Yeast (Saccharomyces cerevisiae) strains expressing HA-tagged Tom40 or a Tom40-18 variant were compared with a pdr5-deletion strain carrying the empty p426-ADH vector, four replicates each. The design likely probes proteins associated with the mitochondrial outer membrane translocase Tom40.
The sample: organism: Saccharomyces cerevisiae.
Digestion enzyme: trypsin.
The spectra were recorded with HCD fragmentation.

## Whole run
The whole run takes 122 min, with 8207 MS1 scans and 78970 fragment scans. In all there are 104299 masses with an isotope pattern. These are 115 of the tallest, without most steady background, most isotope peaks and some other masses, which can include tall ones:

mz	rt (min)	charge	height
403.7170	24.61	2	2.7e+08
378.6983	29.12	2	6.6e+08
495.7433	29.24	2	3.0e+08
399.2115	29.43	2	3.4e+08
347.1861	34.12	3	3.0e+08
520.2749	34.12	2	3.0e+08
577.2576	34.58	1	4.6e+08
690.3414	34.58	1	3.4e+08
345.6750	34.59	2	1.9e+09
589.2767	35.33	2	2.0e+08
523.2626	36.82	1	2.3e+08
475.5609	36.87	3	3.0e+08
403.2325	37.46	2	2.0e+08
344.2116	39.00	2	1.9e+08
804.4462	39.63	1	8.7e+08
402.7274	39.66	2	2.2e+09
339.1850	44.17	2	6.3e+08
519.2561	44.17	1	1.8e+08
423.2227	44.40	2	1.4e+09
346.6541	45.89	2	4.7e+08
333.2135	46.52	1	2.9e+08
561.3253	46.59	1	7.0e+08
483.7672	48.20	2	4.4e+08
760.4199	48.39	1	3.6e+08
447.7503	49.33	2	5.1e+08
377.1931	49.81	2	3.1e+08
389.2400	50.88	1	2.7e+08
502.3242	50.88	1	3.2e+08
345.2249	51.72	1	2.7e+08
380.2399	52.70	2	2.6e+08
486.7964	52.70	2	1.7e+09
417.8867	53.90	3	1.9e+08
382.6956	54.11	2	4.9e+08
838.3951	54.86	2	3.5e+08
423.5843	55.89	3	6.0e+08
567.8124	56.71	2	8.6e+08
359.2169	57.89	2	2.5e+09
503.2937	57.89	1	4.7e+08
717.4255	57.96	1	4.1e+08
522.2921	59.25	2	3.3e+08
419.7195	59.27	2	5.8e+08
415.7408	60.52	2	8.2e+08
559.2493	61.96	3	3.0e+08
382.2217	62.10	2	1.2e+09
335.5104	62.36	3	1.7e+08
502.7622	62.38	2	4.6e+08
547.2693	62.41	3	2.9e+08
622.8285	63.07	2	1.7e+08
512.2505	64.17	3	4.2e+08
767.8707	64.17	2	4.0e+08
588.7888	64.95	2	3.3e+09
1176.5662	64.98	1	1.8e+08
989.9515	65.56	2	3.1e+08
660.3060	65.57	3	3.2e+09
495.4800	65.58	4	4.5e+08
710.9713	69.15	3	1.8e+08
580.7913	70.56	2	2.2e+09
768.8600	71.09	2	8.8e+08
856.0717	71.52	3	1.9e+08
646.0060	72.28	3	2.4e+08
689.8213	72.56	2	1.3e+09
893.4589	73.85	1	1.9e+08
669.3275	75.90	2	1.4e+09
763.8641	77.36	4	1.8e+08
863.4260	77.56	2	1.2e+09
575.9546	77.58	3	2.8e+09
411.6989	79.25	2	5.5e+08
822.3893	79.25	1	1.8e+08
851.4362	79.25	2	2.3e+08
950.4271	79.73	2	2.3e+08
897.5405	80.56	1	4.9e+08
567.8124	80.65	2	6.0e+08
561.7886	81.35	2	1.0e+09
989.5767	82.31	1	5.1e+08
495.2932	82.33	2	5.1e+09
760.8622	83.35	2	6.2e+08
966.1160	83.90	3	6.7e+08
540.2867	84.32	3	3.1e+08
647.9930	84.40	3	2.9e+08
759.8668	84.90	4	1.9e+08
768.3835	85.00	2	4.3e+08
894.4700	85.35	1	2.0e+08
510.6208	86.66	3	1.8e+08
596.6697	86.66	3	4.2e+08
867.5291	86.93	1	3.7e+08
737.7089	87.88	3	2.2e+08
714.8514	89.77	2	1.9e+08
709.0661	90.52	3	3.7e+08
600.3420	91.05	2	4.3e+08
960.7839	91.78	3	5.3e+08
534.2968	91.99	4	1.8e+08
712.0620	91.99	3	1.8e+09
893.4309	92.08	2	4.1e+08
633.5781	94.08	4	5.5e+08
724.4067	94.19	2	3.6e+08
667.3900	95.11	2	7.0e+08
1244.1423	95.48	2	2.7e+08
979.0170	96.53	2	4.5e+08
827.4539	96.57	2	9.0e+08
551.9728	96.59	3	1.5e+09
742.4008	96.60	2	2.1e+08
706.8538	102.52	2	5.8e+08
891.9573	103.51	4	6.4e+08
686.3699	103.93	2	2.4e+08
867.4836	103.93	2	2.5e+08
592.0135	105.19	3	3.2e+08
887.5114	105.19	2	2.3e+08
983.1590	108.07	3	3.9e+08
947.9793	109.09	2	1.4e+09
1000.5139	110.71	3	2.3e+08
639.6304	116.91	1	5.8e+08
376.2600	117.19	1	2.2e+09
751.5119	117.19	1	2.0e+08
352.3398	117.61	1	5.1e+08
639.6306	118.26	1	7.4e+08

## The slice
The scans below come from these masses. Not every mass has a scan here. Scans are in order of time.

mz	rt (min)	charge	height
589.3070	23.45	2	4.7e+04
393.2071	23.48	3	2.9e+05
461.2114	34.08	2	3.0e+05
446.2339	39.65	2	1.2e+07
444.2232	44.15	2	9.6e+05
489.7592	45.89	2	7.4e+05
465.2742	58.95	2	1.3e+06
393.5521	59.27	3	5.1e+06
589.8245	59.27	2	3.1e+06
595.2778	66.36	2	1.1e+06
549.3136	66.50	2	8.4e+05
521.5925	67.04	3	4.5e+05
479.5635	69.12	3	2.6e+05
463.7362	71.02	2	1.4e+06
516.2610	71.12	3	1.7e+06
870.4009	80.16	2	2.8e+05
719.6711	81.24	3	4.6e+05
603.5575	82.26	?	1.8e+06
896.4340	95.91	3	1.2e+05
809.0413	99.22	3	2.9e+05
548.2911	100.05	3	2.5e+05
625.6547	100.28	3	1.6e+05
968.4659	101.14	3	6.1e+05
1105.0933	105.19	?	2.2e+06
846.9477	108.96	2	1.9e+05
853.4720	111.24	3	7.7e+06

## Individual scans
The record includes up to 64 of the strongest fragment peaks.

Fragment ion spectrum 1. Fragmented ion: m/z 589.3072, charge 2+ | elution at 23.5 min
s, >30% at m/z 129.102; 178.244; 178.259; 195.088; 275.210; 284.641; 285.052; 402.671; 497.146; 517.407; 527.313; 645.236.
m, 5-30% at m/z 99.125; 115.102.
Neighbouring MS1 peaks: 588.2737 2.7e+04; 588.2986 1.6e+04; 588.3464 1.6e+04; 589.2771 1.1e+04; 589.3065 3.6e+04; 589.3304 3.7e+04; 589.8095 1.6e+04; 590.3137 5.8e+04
Best hit: HGQTEHNVKK
How sure: fairly confident, 90%
Fragment matches: b7(2+) 402.671, b2 195.088, y2 275.210, y1-H2O 129.102

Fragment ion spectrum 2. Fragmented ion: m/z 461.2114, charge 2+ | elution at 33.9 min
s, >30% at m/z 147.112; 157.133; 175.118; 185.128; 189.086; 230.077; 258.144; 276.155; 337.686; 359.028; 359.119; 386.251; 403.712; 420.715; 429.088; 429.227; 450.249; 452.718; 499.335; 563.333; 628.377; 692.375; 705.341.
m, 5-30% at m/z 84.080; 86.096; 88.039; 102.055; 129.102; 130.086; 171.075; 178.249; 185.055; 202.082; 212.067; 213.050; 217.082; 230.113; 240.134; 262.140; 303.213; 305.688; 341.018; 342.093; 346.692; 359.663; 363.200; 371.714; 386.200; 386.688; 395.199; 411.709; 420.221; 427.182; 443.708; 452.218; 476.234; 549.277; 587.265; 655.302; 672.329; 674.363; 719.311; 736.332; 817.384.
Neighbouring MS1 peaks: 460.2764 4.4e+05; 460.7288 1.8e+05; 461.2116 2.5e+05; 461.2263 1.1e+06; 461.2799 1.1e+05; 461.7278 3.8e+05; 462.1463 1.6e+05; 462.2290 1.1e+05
Best hit: SETQVDDK
How sure: fairly confident, 90%
Fragment matches: a2 189.086, y1 147.112, y6 705.341, y1-H2O 129.102, b2 217.082, Imm-D 88.039, y2 262.140, y4 476.234, Imm-K-NH3 84.080, y1-NH3 130.086, Imm-E 102.055, y5-NH3 587.265

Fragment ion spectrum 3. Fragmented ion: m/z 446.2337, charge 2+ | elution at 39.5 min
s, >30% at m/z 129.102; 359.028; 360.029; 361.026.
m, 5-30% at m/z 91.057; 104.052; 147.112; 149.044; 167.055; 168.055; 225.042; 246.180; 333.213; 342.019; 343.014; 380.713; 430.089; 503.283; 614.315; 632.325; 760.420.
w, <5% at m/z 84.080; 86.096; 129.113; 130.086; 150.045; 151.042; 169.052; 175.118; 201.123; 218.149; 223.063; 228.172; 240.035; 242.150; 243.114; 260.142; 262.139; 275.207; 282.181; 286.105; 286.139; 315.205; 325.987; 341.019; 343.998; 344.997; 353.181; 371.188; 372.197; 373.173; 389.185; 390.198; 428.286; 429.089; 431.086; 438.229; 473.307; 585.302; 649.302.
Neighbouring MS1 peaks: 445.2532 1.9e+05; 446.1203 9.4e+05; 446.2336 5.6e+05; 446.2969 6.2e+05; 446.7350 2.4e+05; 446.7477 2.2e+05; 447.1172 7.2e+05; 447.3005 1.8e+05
Best hit: MKELQDK
How sure: confident, 99%
Fragment matches: y1-H2O 129.102, y5 632.325, y1 147.112, y6 760.420, y6(2+) 380.713, Imm-M 104.052, y4 503.283, y5-H2O 614.315, y6-NH3(2+) 372.197, y2 262.139, y1-NH3 130.086, Imm-K-NH3 84.080, y3-NH3 373.173, y3 390.198, b3 389.185, b2 260.142, Imm-L/I 86.096, b2-NH3 243.114

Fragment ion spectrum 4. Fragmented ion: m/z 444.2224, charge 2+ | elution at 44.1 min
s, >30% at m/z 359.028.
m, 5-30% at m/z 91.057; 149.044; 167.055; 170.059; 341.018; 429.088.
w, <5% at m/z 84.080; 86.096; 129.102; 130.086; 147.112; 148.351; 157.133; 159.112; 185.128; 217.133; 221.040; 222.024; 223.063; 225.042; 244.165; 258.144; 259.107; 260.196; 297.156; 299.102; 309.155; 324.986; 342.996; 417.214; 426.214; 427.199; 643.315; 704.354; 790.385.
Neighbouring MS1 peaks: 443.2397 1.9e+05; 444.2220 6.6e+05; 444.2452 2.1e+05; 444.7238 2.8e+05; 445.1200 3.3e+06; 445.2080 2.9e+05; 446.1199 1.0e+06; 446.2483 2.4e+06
Best hit: PFGGSSHAK
How sure: leaning, 75%
Fragment matches: y7 643.315, a2 217.133, y1-H2O 129.102, y8 790.385, y1 147.112, Imm-K-NH3 84.080, y1-NH3 130.086

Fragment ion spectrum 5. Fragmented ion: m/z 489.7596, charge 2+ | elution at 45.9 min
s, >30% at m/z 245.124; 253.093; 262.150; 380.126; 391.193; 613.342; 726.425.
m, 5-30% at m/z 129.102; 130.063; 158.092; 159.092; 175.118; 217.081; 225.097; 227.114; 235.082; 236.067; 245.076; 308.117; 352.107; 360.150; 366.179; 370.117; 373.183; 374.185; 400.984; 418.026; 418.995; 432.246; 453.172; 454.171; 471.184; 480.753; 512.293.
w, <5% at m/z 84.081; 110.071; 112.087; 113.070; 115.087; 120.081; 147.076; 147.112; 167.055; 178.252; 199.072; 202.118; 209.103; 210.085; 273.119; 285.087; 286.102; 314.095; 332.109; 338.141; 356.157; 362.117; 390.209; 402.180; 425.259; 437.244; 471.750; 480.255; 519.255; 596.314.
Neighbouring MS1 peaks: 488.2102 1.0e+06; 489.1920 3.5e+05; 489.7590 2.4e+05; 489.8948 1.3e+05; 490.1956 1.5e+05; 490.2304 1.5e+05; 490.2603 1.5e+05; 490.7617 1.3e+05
Best hit: DHITSHLR
How sure: confident, 99%
Fragment matches: b2 253.093, y5 613.342, y6 726.425, y1 175.118, y1-NH3 158.092, a2 225.097, y7(2+) 432.246, parent-H2O(2+) 480.753, b3 366.179, y4 512.293, b2-H2O 235.082, Imm-R-NH3 112.087, Imm-H 110.071, y5-NH3 596.314, y3 425.259

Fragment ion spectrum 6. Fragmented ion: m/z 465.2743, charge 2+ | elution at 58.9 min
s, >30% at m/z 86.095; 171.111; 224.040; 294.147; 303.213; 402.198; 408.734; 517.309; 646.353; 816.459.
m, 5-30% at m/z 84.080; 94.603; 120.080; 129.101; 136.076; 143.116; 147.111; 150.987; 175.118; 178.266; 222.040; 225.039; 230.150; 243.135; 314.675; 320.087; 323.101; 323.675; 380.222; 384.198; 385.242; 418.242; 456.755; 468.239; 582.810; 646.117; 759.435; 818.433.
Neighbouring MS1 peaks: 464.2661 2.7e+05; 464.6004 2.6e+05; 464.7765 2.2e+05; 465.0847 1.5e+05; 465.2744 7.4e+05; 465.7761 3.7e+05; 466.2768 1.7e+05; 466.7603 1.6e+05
Best hit: IGLEVDKR
How sure: confident, 99%
Fragment matches: y7 816.459, y2 303.213, Imm-L/I 86.095, y5 646.353, y7(2+) 408.734, y4 517.309, b2 171.111, y1 175.118, y6(2+) 380.222, y6 759.435, a2 143.116, y3 418.242, y5(2+) 323.675, Imm-K-NH3 84.080, parent-NH3(2+) 456.755, int. LE 243.135, y5-H2O(2+) 314.675

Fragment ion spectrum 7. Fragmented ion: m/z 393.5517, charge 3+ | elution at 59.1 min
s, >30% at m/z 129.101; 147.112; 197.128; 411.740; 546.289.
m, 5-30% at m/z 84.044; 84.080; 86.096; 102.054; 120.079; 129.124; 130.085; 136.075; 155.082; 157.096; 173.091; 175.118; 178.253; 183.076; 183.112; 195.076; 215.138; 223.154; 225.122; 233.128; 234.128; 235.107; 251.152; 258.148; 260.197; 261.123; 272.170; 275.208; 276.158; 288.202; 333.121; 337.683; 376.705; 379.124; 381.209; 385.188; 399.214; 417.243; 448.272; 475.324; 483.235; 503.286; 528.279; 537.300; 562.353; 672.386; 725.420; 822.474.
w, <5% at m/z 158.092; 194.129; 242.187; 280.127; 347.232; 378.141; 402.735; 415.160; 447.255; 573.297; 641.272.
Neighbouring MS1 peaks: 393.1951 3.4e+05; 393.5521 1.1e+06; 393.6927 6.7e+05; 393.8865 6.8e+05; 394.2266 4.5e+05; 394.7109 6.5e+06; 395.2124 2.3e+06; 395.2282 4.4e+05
Best hit: GVEAPYSSLKK
How sure: confident, 99%
Fragment matches: a2 129.101, y7(2+) 411.740, y1 147.112, y6 725.420, y5 562.353, y1-NH3 130.085, y7 822.474, b2 157.096, Imm-L/I 86.096, Imm-K-NH3 84.080, Imm-E 102.054, a3 258.148, y2 275.208, Imm-E-H2O 84.044, y4 475.324, Imm-Y 136.075, y8(2+) 447.255, y7-H2O(2+) 402.735

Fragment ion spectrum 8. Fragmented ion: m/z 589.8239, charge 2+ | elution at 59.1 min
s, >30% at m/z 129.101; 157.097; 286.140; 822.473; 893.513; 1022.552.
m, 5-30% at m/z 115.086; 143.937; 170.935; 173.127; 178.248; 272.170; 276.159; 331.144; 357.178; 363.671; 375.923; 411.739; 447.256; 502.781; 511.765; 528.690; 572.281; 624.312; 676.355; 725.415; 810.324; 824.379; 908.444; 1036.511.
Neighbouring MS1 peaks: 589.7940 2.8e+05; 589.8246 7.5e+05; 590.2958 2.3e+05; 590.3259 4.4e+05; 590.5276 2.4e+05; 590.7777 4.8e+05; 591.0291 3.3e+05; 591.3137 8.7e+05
Same neutral mass as scan 7, at another charge and at about the same time. Recurring here: scan 7's b2, y6, y7, y7(2+) and y8(2+).
Best hit: GVEAPYSSLKK
How sure: fairly confident, 90%
Fragment matches: y7 822.473, a2 129.101, b2 157.097, b3 286.140, y9 1022.552, y8 893.513, y7(2+) 411.739, y9-H2O(2+) 502.781, y8(2+) 447.256, y6 725.415, b4 357.178

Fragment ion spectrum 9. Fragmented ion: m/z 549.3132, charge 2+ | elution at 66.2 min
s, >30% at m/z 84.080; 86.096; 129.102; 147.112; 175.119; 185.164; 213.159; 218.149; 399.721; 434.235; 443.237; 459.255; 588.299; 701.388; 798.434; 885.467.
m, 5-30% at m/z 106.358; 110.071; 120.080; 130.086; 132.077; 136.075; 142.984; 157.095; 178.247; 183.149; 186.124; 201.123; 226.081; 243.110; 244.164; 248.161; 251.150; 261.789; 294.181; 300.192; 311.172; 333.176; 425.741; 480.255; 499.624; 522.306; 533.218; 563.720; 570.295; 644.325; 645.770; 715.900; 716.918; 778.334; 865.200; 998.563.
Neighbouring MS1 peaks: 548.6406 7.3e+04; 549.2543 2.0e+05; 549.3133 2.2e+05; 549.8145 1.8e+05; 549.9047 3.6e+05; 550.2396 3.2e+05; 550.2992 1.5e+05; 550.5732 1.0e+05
Best hit: VLSPIEPNTK
How sure: confident, 99%
Fragment matches: y7(2+) 399.721, y8 885.467, a2 185.164, y7 798.434, b2 213.159, y1-H2O 129.102, y4 459.255, y1 147.112, Imm-L/I 86.096, y8(2+) 443.237, y5 588.299, y8-H2O(2+) 434.235, y6 701.388, Imm-K-NH3 84.080, y1-NH3 130.086, b3 300.192, int. LS 201.123, y2 248.161

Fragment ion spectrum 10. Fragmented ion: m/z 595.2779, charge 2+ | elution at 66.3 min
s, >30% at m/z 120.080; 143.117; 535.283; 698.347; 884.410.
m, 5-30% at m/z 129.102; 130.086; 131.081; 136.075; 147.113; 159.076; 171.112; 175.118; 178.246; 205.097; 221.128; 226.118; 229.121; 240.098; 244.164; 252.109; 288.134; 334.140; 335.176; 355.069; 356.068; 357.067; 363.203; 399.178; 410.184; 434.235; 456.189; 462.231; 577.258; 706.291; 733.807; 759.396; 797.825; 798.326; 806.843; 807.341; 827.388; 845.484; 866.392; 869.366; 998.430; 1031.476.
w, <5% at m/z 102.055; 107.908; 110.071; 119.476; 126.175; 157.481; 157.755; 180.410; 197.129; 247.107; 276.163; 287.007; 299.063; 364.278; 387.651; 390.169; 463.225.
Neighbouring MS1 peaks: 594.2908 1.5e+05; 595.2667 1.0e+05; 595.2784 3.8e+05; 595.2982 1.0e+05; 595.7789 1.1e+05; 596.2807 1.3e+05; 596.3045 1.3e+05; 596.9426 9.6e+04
Best hit: GTFGEYTASTR
How sure: confident, 99%
Fragment matches: y8 884.410, y6 698.347, Imm-F 120.080, y5 535.283, y9 1031.476, y7 827.388, y4 434.235, int. FG 205.097, b3-H2O 288.134, int. FGE 334.140, y1 175.118, Imm-Y 136.075, b2 159.076, a2 131.081, y8-H2O 866.392, y2 276.163, Imm-E 102.055

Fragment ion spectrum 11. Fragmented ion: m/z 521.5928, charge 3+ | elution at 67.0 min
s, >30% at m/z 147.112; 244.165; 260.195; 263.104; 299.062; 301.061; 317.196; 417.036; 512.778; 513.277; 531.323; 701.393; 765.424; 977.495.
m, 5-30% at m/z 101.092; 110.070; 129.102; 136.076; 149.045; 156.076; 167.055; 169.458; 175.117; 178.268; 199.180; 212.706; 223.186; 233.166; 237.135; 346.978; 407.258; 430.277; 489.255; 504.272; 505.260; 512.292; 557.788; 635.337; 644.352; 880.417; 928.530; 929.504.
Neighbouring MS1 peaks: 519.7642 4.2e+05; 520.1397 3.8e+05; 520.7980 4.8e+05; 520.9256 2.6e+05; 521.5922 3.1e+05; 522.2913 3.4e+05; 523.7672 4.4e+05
Best hit: M(ox)TTVHPDYATLAAR
How sure: confident, 99%
Fragment matches: y9 977.495, y3 317.196, y5 531.323, y7 765.424, y4 430.277, y1 175.117, y9(2+) 489.255, Imm-Y 136.076, y10(2+) 557.788, Imm-H 110.070

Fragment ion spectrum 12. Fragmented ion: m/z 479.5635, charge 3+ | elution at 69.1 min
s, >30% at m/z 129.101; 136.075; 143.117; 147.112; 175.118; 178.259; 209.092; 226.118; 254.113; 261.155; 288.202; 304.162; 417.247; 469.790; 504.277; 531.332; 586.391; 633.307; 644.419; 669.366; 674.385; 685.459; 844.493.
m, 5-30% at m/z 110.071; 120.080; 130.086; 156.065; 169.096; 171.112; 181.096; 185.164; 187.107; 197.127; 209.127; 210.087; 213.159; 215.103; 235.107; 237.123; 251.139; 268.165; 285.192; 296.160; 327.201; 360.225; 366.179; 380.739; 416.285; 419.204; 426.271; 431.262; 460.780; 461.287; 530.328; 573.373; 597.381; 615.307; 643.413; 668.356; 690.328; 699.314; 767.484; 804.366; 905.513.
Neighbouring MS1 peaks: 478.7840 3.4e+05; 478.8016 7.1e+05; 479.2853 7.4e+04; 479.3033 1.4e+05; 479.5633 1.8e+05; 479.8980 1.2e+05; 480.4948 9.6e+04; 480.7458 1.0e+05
Best hit: DFRVN(deam)GNESLER
How sure: fairly confident, 95%
Fragment matches: y3 417.247, y4 504.277, y1 175.118, y2 304.162, b5 633.307, a2 235.107, Imm-F 120.080, b7 804.366, b3 419.204, y5-H2O 615.307, b6 690.328, y3(2+) 209.127

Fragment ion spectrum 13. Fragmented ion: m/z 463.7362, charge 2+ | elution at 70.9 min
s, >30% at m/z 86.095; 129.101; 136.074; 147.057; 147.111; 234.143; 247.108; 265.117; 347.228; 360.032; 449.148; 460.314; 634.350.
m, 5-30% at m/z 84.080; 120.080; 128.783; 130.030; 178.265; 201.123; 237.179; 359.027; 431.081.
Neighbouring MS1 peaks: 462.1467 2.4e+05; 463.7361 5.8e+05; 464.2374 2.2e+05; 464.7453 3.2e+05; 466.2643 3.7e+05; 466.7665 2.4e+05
Best hit: EYC[+71.0371]ILSK
How sure: fairly confident, 90%
Fragment matches: y2 234.143, y3 347.228, b3-H2O 449.148, y5 634.350, y1 147.111, Imm-L/I 86.095, Imm-Y 136.074, y1-H2O 129.101, y4 460.314, a2 265.117, Imm-K-NH3 84.080, int. LS 201.123

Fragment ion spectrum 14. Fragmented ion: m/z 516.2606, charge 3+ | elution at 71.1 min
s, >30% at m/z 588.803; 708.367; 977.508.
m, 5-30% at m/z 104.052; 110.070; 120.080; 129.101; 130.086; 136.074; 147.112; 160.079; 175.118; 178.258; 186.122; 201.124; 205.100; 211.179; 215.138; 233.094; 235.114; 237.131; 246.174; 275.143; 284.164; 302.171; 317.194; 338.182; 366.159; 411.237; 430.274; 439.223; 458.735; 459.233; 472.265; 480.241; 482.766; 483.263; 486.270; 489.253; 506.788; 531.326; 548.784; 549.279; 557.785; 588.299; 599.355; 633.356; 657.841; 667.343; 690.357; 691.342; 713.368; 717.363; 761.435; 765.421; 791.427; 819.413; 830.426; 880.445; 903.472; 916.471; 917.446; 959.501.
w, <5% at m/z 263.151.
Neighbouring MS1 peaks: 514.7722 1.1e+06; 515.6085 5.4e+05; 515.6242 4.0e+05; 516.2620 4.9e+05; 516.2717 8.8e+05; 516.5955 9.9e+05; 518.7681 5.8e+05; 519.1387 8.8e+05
Relative to scan 11, this peptide measures about 16.00 Da lighter. Shared peaks include scan 11's y1, y3, y4, y5, y7, y9, y9(2+) and y10(2+).
Best hit: MTTVHPDYATLAAR
How sure: confident, 99%
Fragment matches: y9 977.508, y13(2+) 708.367, y10(2+) 557.785, Imm-M 104.052, y5 531.326, int. TVH 338.182, a2 205.100, int. TTV 302.171, y12(2+) 657.841, Imm-H 110.070, y3 317.194, y7 765.421, y10-NH3(2+) 549.279, b2 233.094, y10-H2O(2+) 548.784, y8 880.445, y4 430.274, y1 175.118, y9-H2O 959.501, int. TV 201.124, y9(2+) 489.253, Imm-Y 136.074, int. TL 215.138, y9-H2O(2+) 480.241

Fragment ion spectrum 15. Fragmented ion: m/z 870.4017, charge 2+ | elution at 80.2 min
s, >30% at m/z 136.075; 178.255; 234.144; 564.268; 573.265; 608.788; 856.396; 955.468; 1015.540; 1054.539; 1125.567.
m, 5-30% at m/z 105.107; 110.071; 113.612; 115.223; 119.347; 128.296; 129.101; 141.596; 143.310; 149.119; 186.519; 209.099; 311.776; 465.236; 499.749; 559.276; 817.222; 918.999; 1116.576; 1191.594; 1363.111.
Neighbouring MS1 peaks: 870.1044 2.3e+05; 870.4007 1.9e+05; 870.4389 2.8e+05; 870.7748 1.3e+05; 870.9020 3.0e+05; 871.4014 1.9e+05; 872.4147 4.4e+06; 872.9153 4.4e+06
Best hit: YGYGC[+71.0371]AVVSYSADVSK
How sure: fairly confident, 90%
Fragment matches: y9 955.468, Imm-Y 136.075, y8 856.396, y10 1054.539, y11 1125.567, y2 234.144, y1-H2O 129.101

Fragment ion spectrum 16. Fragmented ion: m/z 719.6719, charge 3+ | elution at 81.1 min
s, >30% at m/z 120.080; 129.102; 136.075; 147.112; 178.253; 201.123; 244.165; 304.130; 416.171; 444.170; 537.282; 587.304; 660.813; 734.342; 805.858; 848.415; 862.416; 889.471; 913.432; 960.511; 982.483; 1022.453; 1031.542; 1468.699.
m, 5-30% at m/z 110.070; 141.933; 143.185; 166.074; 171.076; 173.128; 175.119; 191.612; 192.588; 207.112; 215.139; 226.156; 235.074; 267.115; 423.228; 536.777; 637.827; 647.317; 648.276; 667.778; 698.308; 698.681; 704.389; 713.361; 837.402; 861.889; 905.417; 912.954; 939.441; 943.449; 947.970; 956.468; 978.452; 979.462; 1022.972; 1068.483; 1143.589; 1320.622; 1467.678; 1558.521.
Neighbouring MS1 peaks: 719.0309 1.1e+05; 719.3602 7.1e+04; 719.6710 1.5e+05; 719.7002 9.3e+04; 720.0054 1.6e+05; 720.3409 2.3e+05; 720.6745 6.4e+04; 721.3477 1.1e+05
Best hit: ISM(ox)NNIFSSDETENKWPK picked at isotope +1
How sure: leaning, 80%
Fragment matches: y2 244.165, y12(2+) 734.342, y1-H2O 129.102, b2 201.123, Imm-F 120.080, y1 147.112, y11(2+) 660.813, a2 173.128, y11 1320.622, y12 1467.678, y3-NH3(2+) 207.112, b8-H2O 905.417, y2-H2O 226.156, y16(2+) 978.452

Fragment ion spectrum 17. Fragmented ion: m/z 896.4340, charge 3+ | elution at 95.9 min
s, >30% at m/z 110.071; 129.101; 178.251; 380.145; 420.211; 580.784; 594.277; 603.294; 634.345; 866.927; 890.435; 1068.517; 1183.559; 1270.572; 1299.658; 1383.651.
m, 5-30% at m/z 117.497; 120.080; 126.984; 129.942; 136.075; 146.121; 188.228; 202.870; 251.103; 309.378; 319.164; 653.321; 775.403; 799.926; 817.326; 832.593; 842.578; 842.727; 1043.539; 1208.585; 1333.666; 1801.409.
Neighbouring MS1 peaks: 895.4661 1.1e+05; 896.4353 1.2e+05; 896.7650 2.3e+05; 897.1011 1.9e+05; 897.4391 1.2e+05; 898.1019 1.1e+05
Best hit: EGKDTYVQFHVLSDTGFETLTGDK
How sure: fairly confident, 90%
Fragment matches: y13 1383.651, y12 1270.572, int. DTY 380.145, y1-H2O 129.101, parent-H2O(3+) 890.435, b10(2+) 603.294, y11 1183.559, y6 634.345, y4 420.211, Imm-H 110.071, b9 1068.517, b10-H2O(2+) 594.277, y3 319.164, Imm-F 120.080, Imm-Y 136.075

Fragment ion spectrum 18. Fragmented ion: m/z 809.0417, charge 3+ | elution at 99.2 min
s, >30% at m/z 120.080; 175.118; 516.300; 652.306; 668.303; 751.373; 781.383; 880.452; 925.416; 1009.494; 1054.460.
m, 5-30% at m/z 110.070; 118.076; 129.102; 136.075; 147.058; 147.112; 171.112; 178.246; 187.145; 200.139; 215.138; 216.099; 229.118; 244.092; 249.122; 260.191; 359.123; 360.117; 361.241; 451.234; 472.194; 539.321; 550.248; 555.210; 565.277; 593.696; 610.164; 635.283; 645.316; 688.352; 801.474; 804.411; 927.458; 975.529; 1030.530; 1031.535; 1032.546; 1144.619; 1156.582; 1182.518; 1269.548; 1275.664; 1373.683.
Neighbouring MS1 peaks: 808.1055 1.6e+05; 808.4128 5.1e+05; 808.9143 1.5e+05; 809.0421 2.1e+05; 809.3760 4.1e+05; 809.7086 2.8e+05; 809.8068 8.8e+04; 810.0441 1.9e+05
Best hit: DSSHQILVEFSQEC[+71.0371]VSNFER
How sure: fairly confident, 90%
Fragment matches: y5 652.306, y7 925.416, y8 1054.460, y6 751.373, b7 781.383, b9 1009.494, b8 880.452, Imm-F 120.080, b6 668.303, y1 175.118, b5 555.210, y4 565.277, b10 1156.582, int. VE 229.118, y10 1269.548, y15-NH3(2+) 927.458, y9 1182.518, y3 451.234, int. SQ 216.099, y10(2+) 635.283, Imm-H 110.070

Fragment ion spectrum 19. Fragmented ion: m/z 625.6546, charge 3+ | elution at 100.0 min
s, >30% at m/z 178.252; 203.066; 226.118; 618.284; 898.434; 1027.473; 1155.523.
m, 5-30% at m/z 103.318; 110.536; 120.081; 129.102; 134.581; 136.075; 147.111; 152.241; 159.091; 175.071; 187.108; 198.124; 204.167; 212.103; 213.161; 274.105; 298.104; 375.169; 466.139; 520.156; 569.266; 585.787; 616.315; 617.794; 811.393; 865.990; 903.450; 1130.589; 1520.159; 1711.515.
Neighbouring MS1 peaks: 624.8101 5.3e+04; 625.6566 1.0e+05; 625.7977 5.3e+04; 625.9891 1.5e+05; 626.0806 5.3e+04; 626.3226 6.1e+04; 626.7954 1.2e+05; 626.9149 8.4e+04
Best hit: SDAASVLTNLETFHELK
How sure: fairly confident, 90%
Fragment matches: b2 203.066, Imm-F 120.081, y7 903.450, b3 274.105, y9 1130.589, a2 175.071, y1 147.111, y10(2+) 616.315, y1-H2O 129.102

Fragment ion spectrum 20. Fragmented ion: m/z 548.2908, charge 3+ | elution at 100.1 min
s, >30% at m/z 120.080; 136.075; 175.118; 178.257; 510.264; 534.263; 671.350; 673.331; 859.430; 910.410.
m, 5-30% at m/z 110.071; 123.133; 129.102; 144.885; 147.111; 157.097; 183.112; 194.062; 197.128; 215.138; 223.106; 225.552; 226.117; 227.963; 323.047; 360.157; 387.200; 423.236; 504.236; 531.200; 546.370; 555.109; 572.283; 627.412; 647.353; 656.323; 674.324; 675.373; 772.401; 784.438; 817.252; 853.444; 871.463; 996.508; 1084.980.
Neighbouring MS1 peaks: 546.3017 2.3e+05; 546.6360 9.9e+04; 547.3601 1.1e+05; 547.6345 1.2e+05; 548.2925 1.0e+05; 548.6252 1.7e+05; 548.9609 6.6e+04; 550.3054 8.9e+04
Best hit: KAGWEVLSVYSFTR
How sure: confident, 99%
Fragment matches: y5 673.331, y4 510.264, b3-H2O(2+) 120.080, b6 671.350, Imm-Y 136.075, y7 859.430, y1 175.118, y3 423.236, y6 772.401, b5 572.283, b8 871.463, b7 784.438, b2-NH3 183.112, b8-H2O 853.444

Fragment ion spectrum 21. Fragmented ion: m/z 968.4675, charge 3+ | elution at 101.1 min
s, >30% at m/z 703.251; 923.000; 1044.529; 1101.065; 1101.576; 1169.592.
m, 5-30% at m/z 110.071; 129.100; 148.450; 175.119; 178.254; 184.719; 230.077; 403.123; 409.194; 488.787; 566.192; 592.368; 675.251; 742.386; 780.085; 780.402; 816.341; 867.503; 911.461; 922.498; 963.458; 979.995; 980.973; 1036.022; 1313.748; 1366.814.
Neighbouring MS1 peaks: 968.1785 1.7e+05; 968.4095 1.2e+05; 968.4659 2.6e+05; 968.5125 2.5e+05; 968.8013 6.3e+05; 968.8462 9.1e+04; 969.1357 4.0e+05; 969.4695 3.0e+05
Best hit: (ac)-MNDYHLEDTTSELEALRLENAQLR
How sure: fairly confident, 90%
Fragment matches: y18(2+) 1044.529, y19(2+) 1101.065, y16(2+)+i 923.000, y20(2+) 1169.592, b5 703.251, y16(2+) 922.498, y17(2+) 979.995, b3 403.123, b6 816.341, y18-NH3(2+) 1036.022, int. ND 230.077, b4 566.192, a5 675.251, Imm-H 110.071, y1 175.119

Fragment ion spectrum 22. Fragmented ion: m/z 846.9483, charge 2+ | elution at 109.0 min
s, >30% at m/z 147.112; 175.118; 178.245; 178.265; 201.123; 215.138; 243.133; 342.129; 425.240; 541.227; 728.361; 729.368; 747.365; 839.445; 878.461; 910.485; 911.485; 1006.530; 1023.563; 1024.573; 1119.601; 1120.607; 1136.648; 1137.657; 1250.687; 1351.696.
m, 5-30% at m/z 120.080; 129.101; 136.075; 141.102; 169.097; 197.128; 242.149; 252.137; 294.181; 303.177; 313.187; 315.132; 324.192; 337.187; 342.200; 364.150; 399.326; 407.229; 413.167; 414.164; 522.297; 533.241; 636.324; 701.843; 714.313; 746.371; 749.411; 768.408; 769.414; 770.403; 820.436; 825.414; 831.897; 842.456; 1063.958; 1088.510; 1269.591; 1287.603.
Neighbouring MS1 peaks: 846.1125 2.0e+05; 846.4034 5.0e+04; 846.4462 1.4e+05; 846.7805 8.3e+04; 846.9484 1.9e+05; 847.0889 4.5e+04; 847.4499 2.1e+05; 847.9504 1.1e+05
Best hit: EIVTMLQELNLDFK
How sure: confident, 99%
Fragment matches: a2 215.138, b2 243.133, y11 1351.696, y9+i 1120.607, y7 878.461, y9 1119.601, y8 1006.530, b4-H2O 425.240, y1 147.112, y1-H2O 129.101, y2 294.181, Imm-F 120.080, y6 749.411, b3-H2O 324.192, y4 522.297, y5 636.324, b3 342.200

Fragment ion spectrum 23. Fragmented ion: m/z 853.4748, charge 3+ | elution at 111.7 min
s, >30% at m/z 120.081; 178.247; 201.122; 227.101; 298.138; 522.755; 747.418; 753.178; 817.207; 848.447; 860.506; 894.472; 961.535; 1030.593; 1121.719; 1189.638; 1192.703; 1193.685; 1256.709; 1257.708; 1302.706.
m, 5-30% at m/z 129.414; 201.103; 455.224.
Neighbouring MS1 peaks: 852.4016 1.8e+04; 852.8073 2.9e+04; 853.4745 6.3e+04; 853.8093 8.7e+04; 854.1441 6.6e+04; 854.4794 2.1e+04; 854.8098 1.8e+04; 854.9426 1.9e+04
Best hit: KGDTVAIYLPMIPEAVIAM(ox)LAVAR
How sure: fairly confident, 90%
Fragment matches: b9 961.535, y12-CH4SO 1192.703, b12 1302.706, b11 1189.638, y12 1256.709, int. PEA 298.138, y7 747.418, y10 1030.593, y8 860.506, b8 848.447

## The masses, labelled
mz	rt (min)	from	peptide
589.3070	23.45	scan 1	HGQTEHNVKK
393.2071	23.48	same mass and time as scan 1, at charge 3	HGQTEHNVKK
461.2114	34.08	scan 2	SETQVDDK
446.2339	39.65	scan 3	MKELQDK
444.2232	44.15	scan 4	PFGGSSHAK (uncertain)
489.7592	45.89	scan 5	DHITSHLR
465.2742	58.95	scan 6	IGLEVDKR
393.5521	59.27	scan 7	GVEAPYSSLKK
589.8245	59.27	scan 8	GVEAPYSSLKK
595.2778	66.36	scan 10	GTFGEYTASTR
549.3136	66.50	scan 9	VLSPIEPNTK
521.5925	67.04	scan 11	M(ox)TTVHPDYATLAAR
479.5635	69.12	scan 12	DFRVN(deam)GNESLER
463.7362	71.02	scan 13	EYC[+71.0371]ILSK
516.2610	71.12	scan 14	MTTVHPDYATLAAR
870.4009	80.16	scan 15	YGYGC[+71.0371]AVVSYSADVSK
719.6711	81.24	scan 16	ISM(ox)NNIFSSDETENKWPK picked at isotope +1 (uncertain)
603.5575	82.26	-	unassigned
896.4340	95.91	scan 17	EGKDTYVQFHVLSDTGFETLTGDK
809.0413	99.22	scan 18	DSSHQILVEFSQEC[+71.0371]VSNFER
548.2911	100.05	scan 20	KAGWEVLSVYSFTR
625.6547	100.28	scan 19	SDAASVLTNLETFHELK
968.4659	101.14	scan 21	(ac)-MNDYHLEDTTSELEALRLENAQLR
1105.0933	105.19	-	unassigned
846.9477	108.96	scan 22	EIVTMLQELNLDFK
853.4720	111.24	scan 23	KGDTVAIYLPMIPEAVIAM(ox)LAVAR